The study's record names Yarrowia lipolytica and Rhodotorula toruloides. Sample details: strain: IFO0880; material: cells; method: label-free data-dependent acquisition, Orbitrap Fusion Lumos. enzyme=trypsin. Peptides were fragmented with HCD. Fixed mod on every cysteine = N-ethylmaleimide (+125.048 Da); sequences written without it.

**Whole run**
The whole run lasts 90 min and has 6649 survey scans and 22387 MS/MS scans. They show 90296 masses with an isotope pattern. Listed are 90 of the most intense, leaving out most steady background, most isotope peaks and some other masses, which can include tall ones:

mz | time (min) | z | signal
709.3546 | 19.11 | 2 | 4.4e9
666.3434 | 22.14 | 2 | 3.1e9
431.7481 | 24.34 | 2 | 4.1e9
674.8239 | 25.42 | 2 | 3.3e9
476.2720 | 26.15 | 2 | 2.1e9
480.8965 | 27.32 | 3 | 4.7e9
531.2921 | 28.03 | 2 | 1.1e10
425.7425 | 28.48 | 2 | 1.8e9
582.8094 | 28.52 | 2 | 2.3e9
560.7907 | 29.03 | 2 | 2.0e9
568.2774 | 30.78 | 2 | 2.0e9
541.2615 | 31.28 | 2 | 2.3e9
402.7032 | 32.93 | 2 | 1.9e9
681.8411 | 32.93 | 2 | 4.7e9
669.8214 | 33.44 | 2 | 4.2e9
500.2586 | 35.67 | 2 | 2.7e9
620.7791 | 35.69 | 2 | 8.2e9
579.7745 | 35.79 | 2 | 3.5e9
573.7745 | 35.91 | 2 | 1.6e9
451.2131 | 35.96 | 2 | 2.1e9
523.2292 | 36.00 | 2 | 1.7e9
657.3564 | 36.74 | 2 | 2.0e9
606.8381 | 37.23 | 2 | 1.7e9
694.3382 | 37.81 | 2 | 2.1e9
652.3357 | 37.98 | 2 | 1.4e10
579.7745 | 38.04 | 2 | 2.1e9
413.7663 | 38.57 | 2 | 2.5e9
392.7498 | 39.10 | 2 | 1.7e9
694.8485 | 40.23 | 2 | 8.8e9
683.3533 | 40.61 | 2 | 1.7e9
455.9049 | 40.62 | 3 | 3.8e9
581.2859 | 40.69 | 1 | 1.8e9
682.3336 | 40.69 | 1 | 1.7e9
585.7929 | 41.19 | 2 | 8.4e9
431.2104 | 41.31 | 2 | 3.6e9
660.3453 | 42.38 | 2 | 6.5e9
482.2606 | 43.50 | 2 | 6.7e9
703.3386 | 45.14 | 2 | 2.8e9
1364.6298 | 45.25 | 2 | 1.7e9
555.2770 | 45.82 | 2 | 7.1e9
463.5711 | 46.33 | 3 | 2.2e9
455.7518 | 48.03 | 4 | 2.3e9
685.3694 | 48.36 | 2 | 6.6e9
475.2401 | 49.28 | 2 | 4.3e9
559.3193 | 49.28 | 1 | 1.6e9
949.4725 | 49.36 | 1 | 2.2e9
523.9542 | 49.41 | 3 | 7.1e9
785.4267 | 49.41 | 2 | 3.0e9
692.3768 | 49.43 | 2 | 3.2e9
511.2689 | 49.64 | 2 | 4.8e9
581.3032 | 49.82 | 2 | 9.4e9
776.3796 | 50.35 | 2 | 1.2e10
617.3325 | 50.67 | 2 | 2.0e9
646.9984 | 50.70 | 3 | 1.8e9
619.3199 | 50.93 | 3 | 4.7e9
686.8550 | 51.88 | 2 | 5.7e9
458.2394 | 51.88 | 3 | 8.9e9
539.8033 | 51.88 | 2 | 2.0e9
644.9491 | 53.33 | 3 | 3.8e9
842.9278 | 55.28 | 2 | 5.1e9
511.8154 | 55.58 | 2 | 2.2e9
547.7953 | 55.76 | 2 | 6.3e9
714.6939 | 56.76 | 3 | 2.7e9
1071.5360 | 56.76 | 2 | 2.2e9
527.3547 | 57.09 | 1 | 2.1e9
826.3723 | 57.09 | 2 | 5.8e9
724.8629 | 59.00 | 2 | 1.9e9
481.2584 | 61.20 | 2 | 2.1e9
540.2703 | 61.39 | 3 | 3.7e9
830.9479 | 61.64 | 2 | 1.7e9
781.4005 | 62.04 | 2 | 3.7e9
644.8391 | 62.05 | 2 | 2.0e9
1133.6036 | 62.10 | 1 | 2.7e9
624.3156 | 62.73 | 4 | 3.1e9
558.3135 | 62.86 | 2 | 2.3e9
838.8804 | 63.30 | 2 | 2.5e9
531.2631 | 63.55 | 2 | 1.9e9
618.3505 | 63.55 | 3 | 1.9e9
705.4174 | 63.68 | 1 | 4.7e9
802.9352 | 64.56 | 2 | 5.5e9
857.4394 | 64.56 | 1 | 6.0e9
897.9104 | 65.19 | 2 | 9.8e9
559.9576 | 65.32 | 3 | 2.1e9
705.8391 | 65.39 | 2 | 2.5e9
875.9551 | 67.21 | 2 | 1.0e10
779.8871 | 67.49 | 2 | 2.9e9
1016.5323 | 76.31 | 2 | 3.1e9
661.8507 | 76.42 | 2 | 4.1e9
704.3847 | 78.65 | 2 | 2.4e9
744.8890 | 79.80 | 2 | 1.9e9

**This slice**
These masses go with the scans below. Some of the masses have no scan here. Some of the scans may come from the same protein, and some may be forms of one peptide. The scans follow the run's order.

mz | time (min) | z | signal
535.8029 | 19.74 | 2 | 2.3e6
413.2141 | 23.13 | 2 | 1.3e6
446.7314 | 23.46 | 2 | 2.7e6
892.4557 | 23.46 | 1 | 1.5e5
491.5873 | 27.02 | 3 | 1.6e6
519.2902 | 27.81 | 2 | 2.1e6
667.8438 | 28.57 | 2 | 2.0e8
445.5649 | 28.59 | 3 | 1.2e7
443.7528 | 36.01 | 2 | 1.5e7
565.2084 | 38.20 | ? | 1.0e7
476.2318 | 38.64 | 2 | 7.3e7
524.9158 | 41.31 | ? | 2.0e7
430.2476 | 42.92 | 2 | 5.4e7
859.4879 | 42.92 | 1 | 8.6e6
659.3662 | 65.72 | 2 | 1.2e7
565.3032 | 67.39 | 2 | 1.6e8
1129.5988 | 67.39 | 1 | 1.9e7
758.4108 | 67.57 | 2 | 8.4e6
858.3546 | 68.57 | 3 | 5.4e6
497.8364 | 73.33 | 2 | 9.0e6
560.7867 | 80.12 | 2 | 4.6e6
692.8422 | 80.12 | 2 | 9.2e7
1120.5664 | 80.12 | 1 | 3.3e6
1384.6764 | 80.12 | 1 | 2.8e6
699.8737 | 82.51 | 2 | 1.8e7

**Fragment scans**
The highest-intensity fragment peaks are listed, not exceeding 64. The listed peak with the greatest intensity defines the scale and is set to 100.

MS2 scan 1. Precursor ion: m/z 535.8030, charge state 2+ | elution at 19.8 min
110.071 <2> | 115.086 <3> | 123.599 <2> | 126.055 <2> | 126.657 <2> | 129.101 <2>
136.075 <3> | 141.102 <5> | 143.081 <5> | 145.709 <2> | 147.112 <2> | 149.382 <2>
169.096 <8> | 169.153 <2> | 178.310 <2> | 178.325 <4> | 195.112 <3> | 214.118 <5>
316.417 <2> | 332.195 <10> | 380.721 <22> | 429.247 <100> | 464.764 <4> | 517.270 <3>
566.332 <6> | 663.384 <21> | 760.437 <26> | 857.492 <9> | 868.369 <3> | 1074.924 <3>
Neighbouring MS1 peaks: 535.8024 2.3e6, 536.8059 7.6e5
Sequence: AAAPPPPPPQK
Probability correct: 99%
Protein: ENTH domain-containing protein (AAT19DRAFT_9903, A0A2T0A195)
Annotated peaks:
147.112 → y1+
566.332 → y5+
663.384 → y6+
332.195 → y6++
760.437 → y7+
380.721 → y7++
857.492 → y8+
429.247 → y8++
464.764 → y9++
143.081 → b2+
214.118 → b3+
129.101 → y1-H2O+
115.086 → a2+
141.102 → int AP-CO
169.096 → int AP
195.112 → int PP

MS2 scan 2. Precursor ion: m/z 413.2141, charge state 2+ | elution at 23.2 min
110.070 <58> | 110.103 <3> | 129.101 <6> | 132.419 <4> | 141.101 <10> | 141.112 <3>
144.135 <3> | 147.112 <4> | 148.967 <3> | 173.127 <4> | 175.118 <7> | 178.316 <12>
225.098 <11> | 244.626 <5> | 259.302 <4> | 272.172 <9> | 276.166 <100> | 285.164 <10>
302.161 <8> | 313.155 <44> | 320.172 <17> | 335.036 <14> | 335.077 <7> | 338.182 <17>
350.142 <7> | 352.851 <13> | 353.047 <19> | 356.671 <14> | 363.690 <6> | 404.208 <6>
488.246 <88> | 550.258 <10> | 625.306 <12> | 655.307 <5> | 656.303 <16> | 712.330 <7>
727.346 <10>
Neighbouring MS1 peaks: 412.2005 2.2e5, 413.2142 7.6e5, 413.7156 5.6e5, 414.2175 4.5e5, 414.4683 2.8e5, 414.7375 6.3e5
Sequence: LSHPDTR
Probability correct: 95%
Protein: BY PROTMAP: gi|472586133|gb|EMS23661.1| methyltransferase type 11 [Rhodosporidium toruloides NP11] gi|647397783|emb|CDR41041.1| RHTO0S05e11078g1_1 [Rhodosporidium toruloides] (FGENESH: predicted gene_12.320, A0A0K3CKY1)
Annotated peaks:
175.118 → y1+
276.166 → y2+
488.246 → y4+
244.626 → y4++
625.306 → y5+
313.155 → y5++
712.330 → y6+
356.671 → y6++
338.182 → b3+
550.258 → b5+
320.172 → b3-H2O+
173.127 → a2+
404.208 → parent-H2O++
225.098 → int SH
350.142 → int HPD
110.070 → imm H

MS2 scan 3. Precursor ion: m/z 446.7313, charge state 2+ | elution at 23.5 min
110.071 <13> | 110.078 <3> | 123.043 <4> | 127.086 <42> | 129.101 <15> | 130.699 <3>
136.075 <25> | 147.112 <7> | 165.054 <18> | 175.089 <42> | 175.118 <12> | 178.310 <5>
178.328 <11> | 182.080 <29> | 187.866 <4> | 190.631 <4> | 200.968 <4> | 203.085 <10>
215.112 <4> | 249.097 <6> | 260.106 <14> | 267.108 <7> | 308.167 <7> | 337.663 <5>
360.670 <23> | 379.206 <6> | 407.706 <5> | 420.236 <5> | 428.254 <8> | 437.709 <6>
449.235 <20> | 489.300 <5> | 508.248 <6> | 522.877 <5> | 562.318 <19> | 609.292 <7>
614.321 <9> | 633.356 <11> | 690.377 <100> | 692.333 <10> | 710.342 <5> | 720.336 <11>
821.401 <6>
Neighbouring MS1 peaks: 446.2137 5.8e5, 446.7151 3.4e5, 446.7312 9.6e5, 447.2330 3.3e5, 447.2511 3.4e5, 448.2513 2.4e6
Sequence: AMGALGGTSK
Probability correct: 95%
Protein: BY PROTMAP: gi|647394422|emb|CDR35651.1| RHTO0S01e04082g1_1 [Rhodosporidium toruloides] (FGENESH: predicted gene_10.176, A0A0K3CKK7)
Annotated peaks:
147.112 → y1+
449.235 → y5+
562.318 → y6+
633.356 → y7+
690.377 → y8+
203.085 → b2+
260.106 → b3+
129.101 → y1-H2O+
175.089 → a2+

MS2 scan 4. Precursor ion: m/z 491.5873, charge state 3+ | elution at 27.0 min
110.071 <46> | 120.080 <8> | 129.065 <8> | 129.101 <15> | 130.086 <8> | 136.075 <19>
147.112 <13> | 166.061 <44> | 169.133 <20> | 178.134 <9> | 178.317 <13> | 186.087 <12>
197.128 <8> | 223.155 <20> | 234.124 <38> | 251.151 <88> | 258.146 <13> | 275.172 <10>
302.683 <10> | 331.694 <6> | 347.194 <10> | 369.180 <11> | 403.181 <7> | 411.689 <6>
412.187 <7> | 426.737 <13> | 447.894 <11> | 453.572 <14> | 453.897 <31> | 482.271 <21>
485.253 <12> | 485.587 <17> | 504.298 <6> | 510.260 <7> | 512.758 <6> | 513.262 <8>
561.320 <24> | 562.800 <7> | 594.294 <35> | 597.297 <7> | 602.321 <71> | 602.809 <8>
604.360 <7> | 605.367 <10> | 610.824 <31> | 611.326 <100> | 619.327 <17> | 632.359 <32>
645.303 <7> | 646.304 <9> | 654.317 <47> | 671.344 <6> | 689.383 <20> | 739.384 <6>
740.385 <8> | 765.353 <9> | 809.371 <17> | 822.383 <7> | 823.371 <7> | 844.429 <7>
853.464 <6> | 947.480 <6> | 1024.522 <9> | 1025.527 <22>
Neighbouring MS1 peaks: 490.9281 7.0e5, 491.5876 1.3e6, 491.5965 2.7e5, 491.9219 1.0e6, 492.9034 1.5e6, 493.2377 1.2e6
Sequence: TRVFGAGQGSYAEK as its M+2 isotope
Probability correct: 90%
Protein: Zinc-binding alcohol dehydrogenase (Rt10032_c20g6370, A0A511KPQ7)
Annotated peaks:
147.112 → y1+
347.194 → y3+
510.260 → y4+
597.297 → y5+
654.317 → y6+
504.298 → b4+
561.320 → b5+
632.359 → b6+
689.383 → b7+
130.086 → y1-NH3+
258.146 → y2-H2O+
765.353 → y7-NH3+
822.383 → y8-NH3+
411.689 → y8-NH3++
604.360 → a6+
485.253 → parent-NH3+++
120.080 → imm F
136.075 → imm Y
412.187 → y8-NH3++ isotope
485.587 → parent-NH3+++ isotope
605.367 → a6+ isotope

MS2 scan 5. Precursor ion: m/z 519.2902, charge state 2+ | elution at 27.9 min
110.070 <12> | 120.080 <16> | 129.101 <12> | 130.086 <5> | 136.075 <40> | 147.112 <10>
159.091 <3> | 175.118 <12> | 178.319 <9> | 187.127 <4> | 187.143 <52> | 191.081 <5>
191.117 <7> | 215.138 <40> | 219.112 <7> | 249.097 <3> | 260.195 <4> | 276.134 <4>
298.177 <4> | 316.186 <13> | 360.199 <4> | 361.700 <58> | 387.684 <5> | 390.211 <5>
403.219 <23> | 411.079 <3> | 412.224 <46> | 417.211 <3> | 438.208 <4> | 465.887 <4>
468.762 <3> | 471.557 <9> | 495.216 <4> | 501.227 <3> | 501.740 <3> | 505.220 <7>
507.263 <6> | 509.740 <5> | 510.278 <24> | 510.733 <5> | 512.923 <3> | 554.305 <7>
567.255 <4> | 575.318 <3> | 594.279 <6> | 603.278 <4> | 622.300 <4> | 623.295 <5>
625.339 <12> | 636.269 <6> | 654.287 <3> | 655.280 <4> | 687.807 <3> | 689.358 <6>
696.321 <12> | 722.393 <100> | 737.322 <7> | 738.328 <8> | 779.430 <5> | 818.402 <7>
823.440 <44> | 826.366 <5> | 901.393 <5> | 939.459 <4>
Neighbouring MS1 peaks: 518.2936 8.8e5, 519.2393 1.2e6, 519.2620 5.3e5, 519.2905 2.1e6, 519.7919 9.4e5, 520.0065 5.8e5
Sequence: not identified

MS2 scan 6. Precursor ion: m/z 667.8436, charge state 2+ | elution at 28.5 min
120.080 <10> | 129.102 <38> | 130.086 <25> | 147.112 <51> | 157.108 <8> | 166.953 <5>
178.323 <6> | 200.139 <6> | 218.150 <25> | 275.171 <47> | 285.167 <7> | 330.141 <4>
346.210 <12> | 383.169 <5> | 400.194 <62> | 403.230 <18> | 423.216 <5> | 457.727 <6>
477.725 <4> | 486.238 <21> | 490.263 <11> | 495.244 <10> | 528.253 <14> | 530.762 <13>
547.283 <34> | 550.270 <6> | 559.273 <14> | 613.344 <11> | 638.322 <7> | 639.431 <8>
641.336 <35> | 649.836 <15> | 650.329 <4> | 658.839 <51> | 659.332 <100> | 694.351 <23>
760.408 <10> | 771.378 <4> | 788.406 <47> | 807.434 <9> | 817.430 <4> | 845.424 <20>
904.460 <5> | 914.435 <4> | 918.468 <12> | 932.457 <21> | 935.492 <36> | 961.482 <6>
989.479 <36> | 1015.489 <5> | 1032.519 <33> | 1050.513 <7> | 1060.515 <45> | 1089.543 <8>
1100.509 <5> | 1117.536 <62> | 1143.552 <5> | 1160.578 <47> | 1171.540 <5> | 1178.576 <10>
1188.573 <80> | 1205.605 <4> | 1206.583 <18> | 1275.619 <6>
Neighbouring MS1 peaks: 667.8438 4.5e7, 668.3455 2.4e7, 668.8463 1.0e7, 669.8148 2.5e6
Sequence: RQDQLFGSGAGAK
Probability correct: 99%
Protein: ENTH domain-containing protein (AAT19DRAFT_9903, A0A2T0A195)
Annotated peaks:
147.112 → y1+
218.150 → y2+
275.171 → y3+
346.210 → y4+
403.230 → y5+
490.263 → y6+
547.283 → y7+
694.351 → y8+
807.434 → y9+
935.492 → y10+
1050.513 → y11+
1178.576 → y12+
285.167 → b2+
400.194 → b3+
528.253 → b4+
641.336 → b5+
788.406 → b6+
845.424 → b7+
423.216 → b7++
932.457 → b8+
989.479 → b9+
495.244 → b9++
1060.515 → b10+
530.762 → b10++
1117.536 → b11+
559.273 → b11++
1188.573 → b12+
129.102 → y1-H2O+
130.086 → y1-NH3+
200.139 → y2-H2O+
918.468 → y10-NH3+
1032.519 → y11-H2O+
1160.578 → y12-H2O+
383.169 → b3-NH3+
771.378 → b6-NH3+
457.727 → b8-H2O++
486.238 → b9-H2O++
1100.509 → b11-NH3+
550.270 → b11-H2O++
1171.540 → b12-NH3+
613.344 → a5+
760.408 → a6+
817.430 → a7+
904.460 → a8+
961.482 → a9+
1089.543 → a11+
658.839 → parent-H2O++
659.332 → parent-NH3++
120.080 → imm F

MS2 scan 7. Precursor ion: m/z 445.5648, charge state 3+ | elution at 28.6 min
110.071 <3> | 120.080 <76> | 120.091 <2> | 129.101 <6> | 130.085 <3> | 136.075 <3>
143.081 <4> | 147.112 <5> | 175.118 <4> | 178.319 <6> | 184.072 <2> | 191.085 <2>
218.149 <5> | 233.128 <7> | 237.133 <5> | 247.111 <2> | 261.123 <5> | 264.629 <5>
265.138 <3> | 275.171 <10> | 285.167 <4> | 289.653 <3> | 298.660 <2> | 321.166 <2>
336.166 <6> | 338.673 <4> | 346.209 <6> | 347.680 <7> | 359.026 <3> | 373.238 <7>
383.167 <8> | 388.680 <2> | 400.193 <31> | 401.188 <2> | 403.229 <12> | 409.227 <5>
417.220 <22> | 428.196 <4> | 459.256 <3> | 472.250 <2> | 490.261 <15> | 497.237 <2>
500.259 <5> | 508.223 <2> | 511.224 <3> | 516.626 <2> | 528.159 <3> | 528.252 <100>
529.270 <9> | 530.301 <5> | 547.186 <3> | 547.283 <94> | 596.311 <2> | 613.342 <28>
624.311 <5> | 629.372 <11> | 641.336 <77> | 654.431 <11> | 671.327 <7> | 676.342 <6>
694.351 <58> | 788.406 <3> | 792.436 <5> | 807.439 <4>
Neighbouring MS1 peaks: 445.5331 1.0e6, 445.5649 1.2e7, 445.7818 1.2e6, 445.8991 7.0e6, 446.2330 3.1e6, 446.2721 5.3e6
Same neutral mass as scan 6, in a different charge state and at about the same time. The peaks in common include scan 6's y2+, y3+, y4+, y5+, y6+, y7+, y8+ and y9+.
Sequence: RQDQLFGSGAGAK
Probability correct: 99%
Protein: ENTH domain-containing protein (AAT19DRAFT_9903, A0A2T0A195)
Annotated peaks:
147.112 → y1+
218.149 → y2+
275.171 → y3+
346.209 → y4+
403.229 → y5+
490.261 → y6+
547.283 → y7+
694.351 → y8+
347.680 → y8++
807.439 → y9+
285.167 → b2+
400.193 → b3+
528.252 → b4+
264.629 → b4++
641.336 → b5+
788.406 → b6+
129.101 → y1-H2O+
130.085 → y1-NH3+
472.250 → y6-H2O+
529.270 → y7-H2O+
265.138 → y7-H2O++
676.342 → y8-H2O+
338.673 → y8-H2O++
383.167 → b3-NH3+
511.224 → b4-NH3+
624.311 → b5-NH3+
500.259 → a4+
613.342 → a5+
120.080 → imm F

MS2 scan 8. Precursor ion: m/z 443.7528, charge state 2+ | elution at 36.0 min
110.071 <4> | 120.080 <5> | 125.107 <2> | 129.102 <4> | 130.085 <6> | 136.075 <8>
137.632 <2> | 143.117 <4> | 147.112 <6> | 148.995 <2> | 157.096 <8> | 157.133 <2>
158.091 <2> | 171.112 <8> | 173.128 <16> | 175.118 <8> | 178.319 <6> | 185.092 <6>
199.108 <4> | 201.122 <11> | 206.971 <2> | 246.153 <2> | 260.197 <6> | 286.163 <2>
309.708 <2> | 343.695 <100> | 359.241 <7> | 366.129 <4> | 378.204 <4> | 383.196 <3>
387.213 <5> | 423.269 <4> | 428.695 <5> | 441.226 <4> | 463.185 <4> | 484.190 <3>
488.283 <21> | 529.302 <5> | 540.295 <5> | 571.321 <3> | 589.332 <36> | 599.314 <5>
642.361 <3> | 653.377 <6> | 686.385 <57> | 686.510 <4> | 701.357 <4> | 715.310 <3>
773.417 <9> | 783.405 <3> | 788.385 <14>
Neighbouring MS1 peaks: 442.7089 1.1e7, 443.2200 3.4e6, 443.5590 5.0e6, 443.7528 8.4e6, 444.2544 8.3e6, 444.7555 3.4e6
Sequence: LSPTEIAR
Probability correct: 99%
Protein: XRRM domain-containing protein (FGENESH: predicted gene_15.67, A0A0K3CR33)
Annotated peaks:
175.118 → y1+
246.153 → y2+
359.241 → y3+
488.283 → y4+
589.332 → y5+
686.385 → y6+
343.695 → y6++
773.417 → y7+
387.213 → y7++
201.122 → b2+
158.091 → y1-NH3+
571.321 → y5-H2O+
286.163 → y5-H2O++
378.204 → y7-H2O++
173.128 → a2+
157.096 → int SP-CO
171.112 → int PT-CO
185.092 → int SP
199.108 → int PT

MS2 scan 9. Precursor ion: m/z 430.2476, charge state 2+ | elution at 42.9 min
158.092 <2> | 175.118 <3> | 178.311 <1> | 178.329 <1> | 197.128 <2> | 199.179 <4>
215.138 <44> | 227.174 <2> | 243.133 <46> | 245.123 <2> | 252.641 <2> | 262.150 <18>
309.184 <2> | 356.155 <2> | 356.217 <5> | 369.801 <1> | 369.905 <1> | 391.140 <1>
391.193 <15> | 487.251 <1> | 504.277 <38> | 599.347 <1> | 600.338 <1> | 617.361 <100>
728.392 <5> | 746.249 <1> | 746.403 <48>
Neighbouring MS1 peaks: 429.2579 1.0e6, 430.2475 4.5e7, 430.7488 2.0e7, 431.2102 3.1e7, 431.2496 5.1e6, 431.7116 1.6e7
Sequence: IEILESR
Probability correct: 98%
Protein: BY PROTMAP: gi|647394422|emb|CDR35651.1| RHTO0S01e04082g1_1 [Rhodosporidium toruloides] (FGENESH: predicted gene_10.176, A0A0K3CKK7)
Annotated peaks:
175.118 → y1+
262.150 → y2+
391.193 → y3+
504.277 → y4+
252.641 → y4++
617.361 → y5+
309.184 → y5++
746.403 → y6+
243.133 → b2+
356.217 → b3+
158.092 → y1-NH3+
245.123 → y2-NH3+
487.251 → y4-NH3+
599.347 → y5-H2O+
600.338 → y5-NH3+
728.392 → y6-H2O+
215.138 → a2+
199.179 → int IL-CO
227.174 → int IL

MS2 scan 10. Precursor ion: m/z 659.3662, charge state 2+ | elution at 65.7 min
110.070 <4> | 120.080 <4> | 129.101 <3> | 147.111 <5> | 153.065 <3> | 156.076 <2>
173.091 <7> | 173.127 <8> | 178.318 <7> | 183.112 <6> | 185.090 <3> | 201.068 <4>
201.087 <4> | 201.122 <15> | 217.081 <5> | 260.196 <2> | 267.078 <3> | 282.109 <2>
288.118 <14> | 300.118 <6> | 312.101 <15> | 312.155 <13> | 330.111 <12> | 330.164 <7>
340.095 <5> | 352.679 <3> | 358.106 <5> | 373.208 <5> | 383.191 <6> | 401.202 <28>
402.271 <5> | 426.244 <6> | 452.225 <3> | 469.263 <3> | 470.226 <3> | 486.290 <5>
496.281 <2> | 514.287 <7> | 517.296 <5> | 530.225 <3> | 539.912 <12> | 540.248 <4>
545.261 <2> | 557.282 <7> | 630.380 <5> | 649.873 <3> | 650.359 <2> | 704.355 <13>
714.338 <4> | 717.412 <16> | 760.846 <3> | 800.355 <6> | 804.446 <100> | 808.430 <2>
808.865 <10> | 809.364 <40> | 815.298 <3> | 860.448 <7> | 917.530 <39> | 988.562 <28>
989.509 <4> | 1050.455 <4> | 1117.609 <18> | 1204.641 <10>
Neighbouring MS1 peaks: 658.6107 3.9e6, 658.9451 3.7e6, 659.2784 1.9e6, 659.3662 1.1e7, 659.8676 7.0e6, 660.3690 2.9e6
Sequence: LSEAISSLDAALK
Probability correct: 99%
Protein: RHTO0S12e04148g1_1 (RHTO0S_12e04148g, A0A061BAL8)
Annotated peaks:
147.111 → y1+
260.196 → y2+
402.271 → y4+
517.296 → y5+
630.380 → y6+
717.412 → y7+
804.446 → y8+
917.530 → y9+
988.562 → y10+
1117.609 → y11+
1204.641 → y12+
201.122 → b2+
330.164 → b3+
401.202 → b4+
514.287 → b5+
129.101 → y1-H2O+
183.112 → b2-H2O+
312.155 → b3-H2O+
383.191 → b4-H2O+
496.281 → b5-H2O+
173.127 → a2+
373.208 → a4+
486.290 → a5+
650.359 → parent-H2O++
173.091 → int EA-CO
201.087 → int EA
217.081 → int SE
288.118 → int SEA
Looks chimeric with: ECPSDTCGAGVFMAAHK (3+), giving b2+ 358.106, y4+ 426.244, y5+ 557.282, y6+ 704.355, y8+ 860.448

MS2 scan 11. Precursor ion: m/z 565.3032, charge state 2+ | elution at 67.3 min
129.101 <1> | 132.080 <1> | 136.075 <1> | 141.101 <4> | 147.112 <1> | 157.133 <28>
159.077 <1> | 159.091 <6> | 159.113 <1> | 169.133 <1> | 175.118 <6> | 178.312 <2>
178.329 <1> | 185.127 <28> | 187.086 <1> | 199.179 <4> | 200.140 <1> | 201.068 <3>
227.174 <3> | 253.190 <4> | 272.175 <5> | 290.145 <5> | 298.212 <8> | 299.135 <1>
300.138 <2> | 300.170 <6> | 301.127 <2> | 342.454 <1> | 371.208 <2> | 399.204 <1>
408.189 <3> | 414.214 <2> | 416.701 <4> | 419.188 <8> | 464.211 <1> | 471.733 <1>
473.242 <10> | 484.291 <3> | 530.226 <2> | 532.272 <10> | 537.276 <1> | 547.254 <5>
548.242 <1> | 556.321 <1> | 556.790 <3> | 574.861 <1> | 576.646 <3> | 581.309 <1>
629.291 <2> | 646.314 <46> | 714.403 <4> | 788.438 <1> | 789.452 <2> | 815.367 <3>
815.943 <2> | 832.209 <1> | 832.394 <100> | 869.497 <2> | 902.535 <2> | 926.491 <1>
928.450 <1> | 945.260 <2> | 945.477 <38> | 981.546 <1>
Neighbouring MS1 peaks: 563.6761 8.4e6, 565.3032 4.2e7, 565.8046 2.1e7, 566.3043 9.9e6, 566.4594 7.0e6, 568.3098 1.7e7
Sequence: ALIWNLEDR
Probability correct: 99%
Protein: BY PROTMAP: gi|472586133|gb|EMS23661.1| methyltransferase type 11 [Rhodosporidium toruloides NP11] gi|647397783|emb|CDR41041.1| RHTO0S05e11078g1_1 [Rhodosporidium toruloides] (FGENESH: predicted gene_12.320, A0A0K3CKY1)
Annotated peaks:
175.118 → y1+
290.145 → y2+
419.188 → y3+
532.272 → y4+
646.314 → y5+
832.394 → y6+
416.701 → y6++
945.477 → y7+
473.242 → y7++
185.127 → b2+
298.212 → b3+
484.291 → b4+
629.291 → y5-NH3+
815.367 → y6-NH3+
408.189 → y6-NH3++
928.450 → y7-NH3+
581.309 → b5-NH3+
157.133 → a2+
556.790 → parent-NH3++
199.179 → int LI-CO
227.174 → int LI
272.175 → int IW-CO
300.170 → int IW
301.127 → int WN
414.214 → int IWN
159.091 → imm W

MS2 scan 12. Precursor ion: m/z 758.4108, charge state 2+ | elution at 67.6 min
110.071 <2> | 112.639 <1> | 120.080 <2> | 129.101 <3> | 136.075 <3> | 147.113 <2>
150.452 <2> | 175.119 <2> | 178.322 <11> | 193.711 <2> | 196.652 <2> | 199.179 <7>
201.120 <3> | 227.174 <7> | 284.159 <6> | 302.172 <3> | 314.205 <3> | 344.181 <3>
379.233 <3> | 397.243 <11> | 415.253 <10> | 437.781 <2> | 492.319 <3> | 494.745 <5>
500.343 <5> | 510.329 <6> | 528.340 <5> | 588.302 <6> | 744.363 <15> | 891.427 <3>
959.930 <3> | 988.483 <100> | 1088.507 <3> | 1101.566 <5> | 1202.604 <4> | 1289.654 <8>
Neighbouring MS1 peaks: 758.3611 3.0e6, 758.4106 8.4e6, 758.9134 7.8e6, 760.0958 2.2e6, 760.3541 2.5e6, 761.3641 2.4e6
Sequence: ILSTLPFPSSPSNR
Probability correct: 99%
Protein: BY PROTMAP: gi|472586133|gb|EMS23661.1| methyltransferase type 11 [Rhodosporidium toruloides NP11] gi|647397783|emb|CDR41041.1| RHTO0S05e11078g1_1 [Rhodosporidium toruloides] (FGENESH: predicted gene_12.320, A0A0K3CKY1)
Annotated peaks:
175.119 → y1+
744.363 → y7+
891.427 → y8+
988.483 → y9+
494.745 → y9++
1101.566 → y10+
1202.604 → y11+
1289.654 → y12+
227.174 → b2+
314.205 → b3+
415.253 → b4+
528.340 → b5+
397.243 → b4-H2O+
510.329 → b5-H2O+
199.179 → a2+
500.343 → a5+
284.159 → int LST-H2O
302.172 → int LST
120.080 → imm F

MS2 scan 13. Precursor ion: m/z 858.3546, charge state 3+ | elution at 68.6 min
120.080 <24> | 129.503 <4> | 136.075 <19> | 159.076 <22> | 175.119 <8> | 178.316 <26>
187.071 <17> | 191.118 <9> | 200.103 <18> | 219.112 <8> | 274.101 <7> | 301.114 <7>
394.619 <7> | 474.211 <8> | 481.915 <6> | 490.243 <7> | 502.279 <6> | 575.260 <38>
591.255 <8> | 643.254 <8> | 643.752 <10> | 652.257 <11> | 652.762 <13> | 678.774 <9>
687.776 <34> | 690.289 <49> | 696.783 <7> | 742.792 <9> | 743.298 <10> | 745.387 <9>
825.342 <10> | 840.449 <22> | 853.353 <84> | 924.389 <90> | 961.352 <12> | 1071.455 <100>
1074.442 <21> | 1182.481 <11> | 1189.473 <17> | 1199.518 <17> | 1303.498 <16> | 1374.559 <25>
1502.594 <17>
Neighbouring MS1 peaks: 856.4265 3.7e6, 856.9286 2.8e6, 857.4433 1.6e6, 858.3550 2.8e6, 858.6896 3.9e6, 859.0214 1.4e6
Sequence: DASEYEHELDNAQFAYDTACR
Probability correct: 99%
Protein: BY PROTMAP: gi|472582500|gb|EMS20186.1| BAR adaptor protein [Rhodosporidium toruloides NP11] gi|647402372|emb|CDR48626.1| RHTO0S19e01024g1_1 [Rhodosporidium toruloides] (FGENESH: predicted gene_13.184, A0A0K3CND9)
Annotated peaks:
175.119 → y1+
474.211 → y3+
575.260 → y4+
690.289 → y5+
853.353 → y6+
924.389 → y7+
1071.455 → y8+
1199.518 → y9+
187.071 → b2+
274.101 → b3+
961.352 → b8+
1074.442 → b9+
1189.473 → b10+
1303.498 → b11+
652.257 → b11++
1374.559 → b12+
687.776 → b12++
1502.594 → b13+
825.342 → b14++
1182.481 → y9-NH3+
591.255 → y9-H2O++
643.254 → b11-H2O++
643.752 → b11-NH3++
678.774 → b12-H2O++
742.792 → b13-H2O++
743.298 → b13-NH3++
159.076 → a2+
191.118 → int FA-CO
200.103 → int AQ
219.112 → int FA
301.114 → int DNA
120.080 → imm F
136.075 → imm Y
652.762 → b11++ isotope

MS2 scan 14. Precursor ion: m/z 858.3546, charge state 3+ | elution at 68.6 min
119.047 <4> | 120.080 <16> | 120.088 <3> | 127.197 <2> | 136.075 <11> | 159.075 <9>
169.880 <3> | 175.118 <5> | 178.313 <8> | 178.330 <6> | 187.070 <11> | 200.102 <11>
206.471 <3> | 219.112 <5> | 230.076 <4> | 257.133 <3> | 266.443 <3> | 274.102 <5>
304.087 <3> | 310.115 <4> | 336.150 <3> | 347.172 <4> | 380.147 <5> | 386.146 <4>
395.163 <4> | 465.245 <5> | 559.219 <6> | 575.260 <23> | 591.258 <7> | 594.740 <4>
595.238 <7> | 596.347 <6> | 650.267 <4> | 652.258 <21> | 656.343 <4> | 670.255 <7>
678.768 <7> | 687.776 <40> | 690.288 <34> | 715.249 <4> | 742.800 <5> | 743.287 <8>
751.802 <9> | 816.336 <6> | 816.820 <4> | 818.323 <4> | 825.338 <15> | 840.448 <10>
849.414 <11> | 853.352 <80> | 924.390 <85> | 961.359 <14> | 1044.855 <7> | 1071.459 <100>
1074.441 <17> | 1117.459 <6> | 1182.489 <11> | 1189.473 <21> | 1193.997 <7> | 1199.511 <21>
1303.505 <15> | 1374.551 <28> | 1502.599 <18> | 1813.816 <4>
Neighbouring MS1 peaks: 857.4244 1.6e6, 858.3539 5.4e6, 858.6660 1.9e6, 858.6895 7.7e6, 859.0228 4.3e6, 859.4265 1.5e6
Same precursor as scan 13 and at about the same time. Shared peaks include that scan's b14++, y1+, y4+, y5+, y6+, y7+, y8+ and y9+.
Sequence: DASEYEHELDNAQFAYDTACR
Probability correct: 99%
Protein: BY PROTMAP: gi|472582500|gb|EMS20186.1| BAR adaptor protein [Rhodosporidium toruloides NP11] gi|647402372|emb|CDR48626.1| RHTO0S19e01024g1_1 [Rhodosporidium toruloides] (FGENESH: predicted gene_13.184, A0A0K3CND9)
Annotated peaks:
175.118 → y1+
575.260 → y4+
690.288 → y5+
853.352 → y6+
924.390 → y7+
1071.459 → y8+
1199.511 → y9+
1193.997 → y19++
187.070 → b2+
274.102 → b3+
961.359 → b8+
1074.441 → b9+
1189.473 → b10+
595.238 → b10++
1303.505 → b11+
652.258 → b11++
1374.551 → b12+
687.776 → b12++
1502.599 → b13+
751.802 → b13++
825.338 → b14++
386.146 → y2-NH3+
1182.489 → y9-NH3+
591.258 → y9-H2O++
678.768 → b12-H2O++
742.800 → b13-H2O++
743.287 → b13-NH3++
816.336 → b14-H2O++
816.820 → b14-NH3++
159.075 → a2+
200.102 → int AQ
219.112 → int FA
230.076 → int DN
347.172 → int AQF
380.147 → int SEY
120.080 → imm F
136.075 → imm Y

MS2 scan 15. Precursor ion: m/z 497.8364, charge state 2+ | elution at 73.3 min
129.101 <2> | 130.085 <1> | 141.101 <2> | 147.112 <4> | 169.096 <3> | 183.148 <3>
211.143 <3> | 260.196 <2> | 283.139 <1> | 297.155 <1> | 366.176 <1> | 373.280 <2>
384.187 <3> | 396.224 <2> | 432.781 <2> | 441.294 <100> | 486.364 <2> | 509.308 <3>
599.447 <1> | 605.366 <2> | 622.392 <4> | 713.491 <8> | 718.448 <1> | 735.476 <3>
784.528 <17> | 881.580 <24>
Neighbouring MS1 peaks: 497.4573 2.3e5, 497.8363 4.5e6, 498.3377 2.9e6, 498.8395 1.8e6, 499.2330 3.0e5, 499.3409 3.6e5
Sequence: IPANLLLLK
Probability correct: 99%
Protein: Zinc-binding alcohol dehydrogenase (Rt10032_c20g6370, A0A511KPQ7)
Annotated peaks:
147.112 → y1+
260.196 → y2+
373.280 → y3+
486.364 → y4+
599.447 → y5+
713.491 → y6+
784.528 → y7+
881.580 → y8+
441.294 → y8++
211.143 → b2+
396.224 → b4+
509.308 → b5+
622.392 → b6+
735.476 → b7+
129.101 → y1-H2O+
130.085 → y1-NH3+
432.781 → y8-NH3++
605.366 → b6-NH3+
718.448 → b7-NH3+
183.148 → a2+
141.101 → int PA-CO
169.096 → int PA
283.139 → int PAN

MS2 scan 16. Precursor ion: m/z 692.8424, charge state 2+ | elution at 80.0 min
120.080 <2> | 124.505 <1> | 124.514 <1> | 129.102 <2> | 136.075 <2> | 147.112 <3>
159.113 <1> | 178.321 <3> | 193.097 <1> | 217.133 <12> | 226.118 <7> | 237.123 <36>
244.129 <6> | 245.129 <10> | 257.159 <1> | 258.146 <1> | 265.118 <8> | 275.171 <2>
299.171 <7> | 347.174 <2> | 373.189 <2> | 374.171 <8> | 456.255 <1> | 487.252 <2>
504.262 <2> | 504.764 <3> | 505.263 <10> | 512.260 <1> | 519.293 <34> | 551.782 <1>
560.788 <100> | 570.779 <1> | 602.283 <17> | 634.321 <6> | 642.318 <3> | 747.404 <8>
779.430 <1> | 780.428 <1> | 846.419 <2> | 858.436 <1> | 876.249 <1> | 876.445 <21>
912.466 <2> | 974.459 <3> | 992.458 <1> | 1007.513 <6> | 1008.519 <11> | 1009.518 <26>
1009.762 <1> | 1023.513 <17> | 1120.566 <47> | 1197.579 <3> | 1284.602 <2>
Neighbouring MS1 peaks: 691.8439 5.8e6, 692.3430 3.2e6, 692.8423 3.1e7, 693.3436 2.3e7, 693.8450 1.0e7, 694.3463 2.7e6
Sequence: TYPFELDPFQK
Probability correct: 99%
Protein: BY PROTMAP: gi|647394422|emb|CDR35651.1| RHTO0S01e04082g1_1 [Rhodosporidium toruloides] (FGENESH: predicted gene_10.176, A0A0K3CKK7)
Annotated peaks:
147.112 → y1+
275.171 → y2+
519.293 → y4+
634.321 → y5+
747.404 → y6+
876.445 → y7+
1023.513 → y8+
512.260 → y8++
1120.566 → y9+
560.788 → y9++
642.318 → y10++
265.118 → b2+
129.102 → y1-H2O+
257.159 → y2-H2O+
258.146 → y2-NH3+
858.436 → y7-H2O+
551.782 → y9-H2O++
237.123 → a2+
217.133 → int PF-CO
245.129 → int PF
373.189 → int PFQ
374.171 → int PFE
487.252 → int PFEL
602.283 → int PFELD
120.080 → imm F
136.075 → imm Y

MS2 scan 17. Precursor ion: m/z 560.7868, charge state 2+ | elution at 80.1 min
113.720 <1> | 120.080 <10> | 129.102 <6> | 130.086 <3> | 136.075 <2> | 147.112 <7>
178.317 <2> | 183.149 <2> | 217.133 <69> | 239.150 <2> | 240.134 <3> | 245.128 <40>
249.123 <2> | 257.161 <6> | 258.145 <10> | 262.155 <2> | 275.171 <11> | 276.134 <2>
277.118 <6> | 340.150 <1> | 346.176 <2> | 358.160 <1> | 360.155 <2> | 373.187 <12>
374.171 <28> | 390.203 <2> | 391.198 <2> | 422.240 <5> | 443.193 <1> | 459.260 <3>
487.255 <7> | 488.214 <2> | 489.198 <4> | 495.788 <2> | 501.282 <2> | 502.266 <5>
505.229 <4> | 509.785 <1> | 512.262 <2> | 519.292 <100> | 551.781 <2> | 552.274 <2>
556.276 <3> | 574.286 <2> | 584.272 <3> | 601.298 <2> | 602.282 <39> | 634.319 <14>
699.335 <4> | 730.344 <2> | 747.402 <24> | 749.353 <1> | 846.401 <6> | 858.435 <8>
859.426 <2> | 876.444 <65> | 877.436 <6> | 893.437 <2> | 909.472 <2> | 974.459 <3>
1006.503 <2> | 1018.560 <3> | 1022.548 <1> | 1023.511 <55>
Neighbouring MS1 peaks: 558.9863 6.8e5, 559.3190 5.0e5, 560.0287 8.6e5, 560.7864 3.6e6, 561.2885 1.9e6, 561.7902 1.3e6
Compared with scan 16, this peptide measures about 264.11 Da lighter. The two peak together, so the shorter may have broken off the longer in the ion source. Recurring here: that scan's y1+, y2+, y4+, y5+, y6+, y7+, y8+ and y8++.
Sequence: PFELDPFQK
Probability correct: 99%
Protein: BY PROTMAP: gi|647394422|emb|CDR35651.1| RHTO0S01e04082g1_1 [Rhodosporidium toruloides] (FGENESH: predicted gene_10.176, A0A0K3CKK7)
Annotated peaks:
147.112 → y1+
275.171 → y2+
422.240 → y3+
519.292 → y4+
634.319 → y5+
747.402 → y6+
876.444 → y7+
1023.511 → y8+
512.262 → y8++
245.128 → b2+
374.171 → b3+
487.255 → b4+
602.282 → b5+
699.335 → b6+
846.401 → b7+
974.459 → b8+
129.102 → y1-H2O+
130.086 → y1-NH3+
257.161 → y2-H2O+
258.145 → y2-NH3+
501.282 → y4-H2O+
502.266 → y4-NH3+
858.435 → y7-H2O+
859.426 → y7-NH3+
584.272 → b5-H2O+
217.133 → a2+
346.176 → a3+
459.260 → a4+
574.286 → a5+
551.781 → parent-H2O++
552.274 → parent-NH3++
249.123 → int FE-CO
276.134 → int FQ
277.118 → int FE
340.150 → int ELD-H2O
358.160 → int ELD
360.155 → int DPF
373.187 → int PFQ
390.203 → int FEL
488.214 → int DPFQ
505.229 → int FELD
120.080 → imm F

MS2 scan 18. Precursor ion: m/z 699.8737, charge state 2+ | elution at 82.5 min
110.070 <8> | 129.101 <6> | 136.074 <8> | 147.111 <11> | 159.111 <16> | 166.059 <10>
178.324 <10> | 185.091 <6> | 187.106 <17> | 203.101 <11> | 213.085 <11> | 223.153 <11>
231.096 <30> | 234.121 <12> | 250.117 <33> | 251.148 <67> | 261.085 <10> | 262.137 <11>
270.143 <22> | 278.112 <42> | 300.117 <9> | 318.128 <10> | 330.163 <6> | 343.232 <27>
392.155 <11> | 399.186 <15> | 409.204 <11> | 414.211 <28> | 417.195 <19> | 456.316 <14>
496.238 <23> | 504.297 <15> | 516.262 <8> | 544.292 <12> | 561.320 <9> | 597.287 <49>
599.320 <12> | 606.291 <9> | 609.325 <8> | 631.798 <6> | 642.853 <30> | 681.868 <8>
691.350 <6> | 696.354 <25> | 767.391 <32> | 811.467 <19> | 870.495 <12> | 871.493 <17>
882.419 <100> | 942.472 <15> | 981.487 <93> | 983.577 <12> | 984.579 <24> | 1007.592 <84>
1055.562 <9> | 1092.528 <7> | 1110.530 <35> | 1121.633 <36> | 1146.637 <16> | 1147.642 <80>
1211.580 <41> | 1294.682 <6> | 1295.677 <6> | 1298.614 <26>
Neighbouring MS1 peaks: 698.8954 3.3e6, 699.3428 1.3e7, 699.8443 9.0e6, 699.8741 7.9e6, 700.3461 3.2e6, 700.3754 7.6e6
Sequence: NYNPVIVFAFSK
Probability correct: 99%
Protein: BY PROTMAP: gi|647394422|emb|CDR35651.1| RHTO0S01e04082g1_1 [Rhodosporidium toruloides] (FGENESH: predicted gene_10.176, A0A0K3CKK7)
Annotated peaks:
147.111 → y1+
599.320 → y5+
811.467 → y7+
1007.592 → y9+
504.297 → y9++
1121.633 → y10+
561.320 → y10++
642.853 → y11++
278.112 → b2+
392.155 → b3+
129.101 → y1-H2O+
261.085 → b2-NH3+
250.117 → a2+
691.350 → parent-NH3++
136.074 → imm Y
Looks chimeric with: VSTEVDASLSFDK (2+), giving b2+ 187.106, y2+ 262.137, y3+ 409.204, b4+ 417.195, y4+ 496.238, b5+ 516.262, y5+ 609.325, y6+ 696.354, y7+ 767.391, y8+ 882.419, y9+ 981.487, y10+ 1110.530, y11+ 1211.580, y12+ 1298.614

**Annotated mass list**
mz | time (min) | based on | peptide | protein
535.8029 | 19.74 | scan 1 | AAAPPPPPPQK | ENTH domain-containing protein (A0A2T0A195)
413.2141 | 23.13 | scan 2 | LSHPDTR | BY PROTMAP: gi|472586133|gb|EMS23661.1| methyltransferase type 11 [Rhodosporidium toruloides NP11] gi|647397783|emb|CDR41041.1| RHTO0S05e11078g1_1 [Rhodosporidium toruloides] (A0A0K3CKY1)
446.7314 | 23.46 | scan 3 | AMGALGGTSK | BY PROTMAP: gi|647394422|emb|CDR35651.1| RHTO0S01e04082g1_1 [Rhodosporidium toruloides] (A0A0K3CKK7)
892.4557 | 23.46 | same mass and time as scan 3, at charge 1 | AMGALGGTSK | BY PROTMAP: gi|647394422|emb|CDR35651.1| RHTO0S01e04082g1_1 [Rhodosporidium toruloides] (A0A0K3CKK7)
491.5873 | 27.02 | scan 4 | TRVFGAGQGSYAEK as its M+2 isotope | Zinc-binding alcohol dehydrogenase (A0A511KPQ7)
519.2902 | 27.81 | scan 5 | not assigned | -
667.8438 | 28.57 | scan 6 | RQDQLFGSGAGAK | ENTH domain-containing protein (A0A2T0A195)
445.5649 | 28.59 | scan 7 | RQDQLFGSGAGAK | ENTH domain-containing protein (A0A2T0A195)
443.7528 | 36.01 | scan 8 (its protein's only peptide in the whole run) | LSPTEIAR | XRRM domain-containing protein (A0A0K3CR33) (rests on one peptide)
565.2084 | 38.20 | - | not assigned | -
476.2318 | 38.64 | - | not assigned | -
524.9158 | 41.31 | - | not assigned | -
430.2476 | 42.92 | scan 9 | IEILESR | BY PROTMAP: gi|647394422|emb|CDR35651.1| RHTO0S01e04082g1_1 [Rhodosporidium toruloides] (A0A0K3CKK7)
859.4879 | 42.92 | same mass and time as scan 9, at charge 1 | IEILESR | BY PROTMAP: gi|647394422|emb|CDR35651.1| RHTO0S01e04082g1_1 [Rhodosporidium toruloides] (A0A0K3CKK7)
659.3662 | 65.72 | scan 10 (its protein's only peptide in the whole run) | LSEAISSLDAALK | RHTO0S12e04148g1_1 (A0A061BAL8) (rests on one peptide)
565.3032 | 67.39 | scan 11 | ALIWNLEDR | BY PROTMAP: gi|472586133|gb|EMS23661.1| methyltransferase type 11 [Rhodosporidium toruloides NP11] gi|647397783|emb|CDR41041.1| RHTO0S05e11078g1_1 [Rhodosporidium toruloides] (A0A0K3CKY1)
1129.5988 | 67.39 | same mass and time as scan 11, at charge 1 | ALIWNLEDR | BY PROTMAP: gi|472586133|gb|EMS23661.1| methyltransferase type 11 [Rhodosporidium toruloides NP11] gi|647397783|emb|CDR41041.1| RHTO0S05e11078g1_1 [Rhodosporidium toruloides] (A0A0K3CKY1)
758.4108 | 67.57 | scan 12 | ILSTLPFPSSPSNR | BY PROTMAP: gi|472586133|gb|EMS23661.1| methyltransferase type 11 [Rhodosporidium toruloides NP11] gi|647397783|emb|CDR41041.1| RHTO0S05e11078g1_1 [Rhodosporidium toruloides] (A0A0K3CKY1)
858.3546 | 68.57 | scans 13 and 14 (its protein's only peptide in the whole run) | DASEYEHELDNAQFAYDTACR | BY PROTMAP: gi|472582500|gb|EMS20186.1| BAR adaptor protein [Rhodosporidium toruloides NP11] gi|647402372|emb|CDR48626.1| RHTO0S19e01024g1_1 [Rhodosporidium toruloides] (A0A0K3CND9) (rests on one peptide)
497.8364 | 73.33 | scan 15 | IPANLLLLK | Zinc-binding alcohol dehydrogenase (A0A511KPQ7)
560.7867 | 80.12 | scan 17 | PFELDPFQK | BY PROTMAP: gi|647394422|emb|CDR35651.1| RHTO0S01e04082g1_1 [Rhodosporidium toruloides] (A0A0K3CKK7)
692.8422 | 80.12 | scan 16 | TYPFELDPFQK | BY PROTMAP: gi|647394422|emb|CDR35651.1| RHTO0S01e04082g1_1 [Rhodosporidium toruloides] (A0A0K3CKK7)
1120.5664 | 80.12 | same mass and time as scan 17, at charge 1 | PFELDPFQK | BY PROTMAP: gi|647394422|emb|CDR35651.1| RHTO0S01e04082g1_1 [Rhodosporidium toruloides] (A0A0K3CKK7)
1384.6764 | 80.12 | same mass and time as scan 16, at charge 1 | TYPFELDPFQK | BY PROTMAP: gi|647394422|emb|CDR35651.1| RHTO0S01e04082g1_1 [Rhodosporidium toruloides] (A0A0K3CKK7)
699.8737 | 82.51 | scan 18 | NYNPVIVFAFSK | BY PROTMAP: gi|647394422|emb|CDR35651.1| RHTO0S01e04082g1_1 [Rhodosporidium toruloides] (A0A0K3CKK7)

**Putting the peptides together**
- Scans 1, 6 and 7: 2 peptides of ENTH domain-containing protein (AAT19DRAFT_9903, A0A2T0A195). These scans cover residues 279-289 and 487-499 of its 514 residues.
- Scans 2, 11 and 12: 3 peptides of BY PROTMAP: gi|472586133|gb|EMS23661.1| methyltransferase type 11 [Rhodosporidium toruloides NP11] gi|647397783|emb|CDR41041.1| RHTO0S05e11078g1_1 [Rhodosporidium toruloides] (FGENESH: predicted gene_12.320, A0A0K3CKY1). These scans cover residues 50-63, 81-87 and 182-190 of its 308 residues.
- Scans 3, 9, 16, 17 and 18: 5 peptides of BY PROTMAP: gi|647394422|emb|CDR35651.1| RHTO0S01e04082g1_1 [Rhodosporidium toruloides] (FGENESH: predicted gene_10.176, A0A0K3CKK7). These scans cover residues 158-168, 369-378, 417-428 and 842-848 of its 1089 residues.
- Scans 4 and 15: 2 peptides of Zinc-binding alcohol dehydrogenase (Rt10032_c20g6370, A0A511KPQ7). These scans cover residues 119-132 and 280-288 of its 367 residues.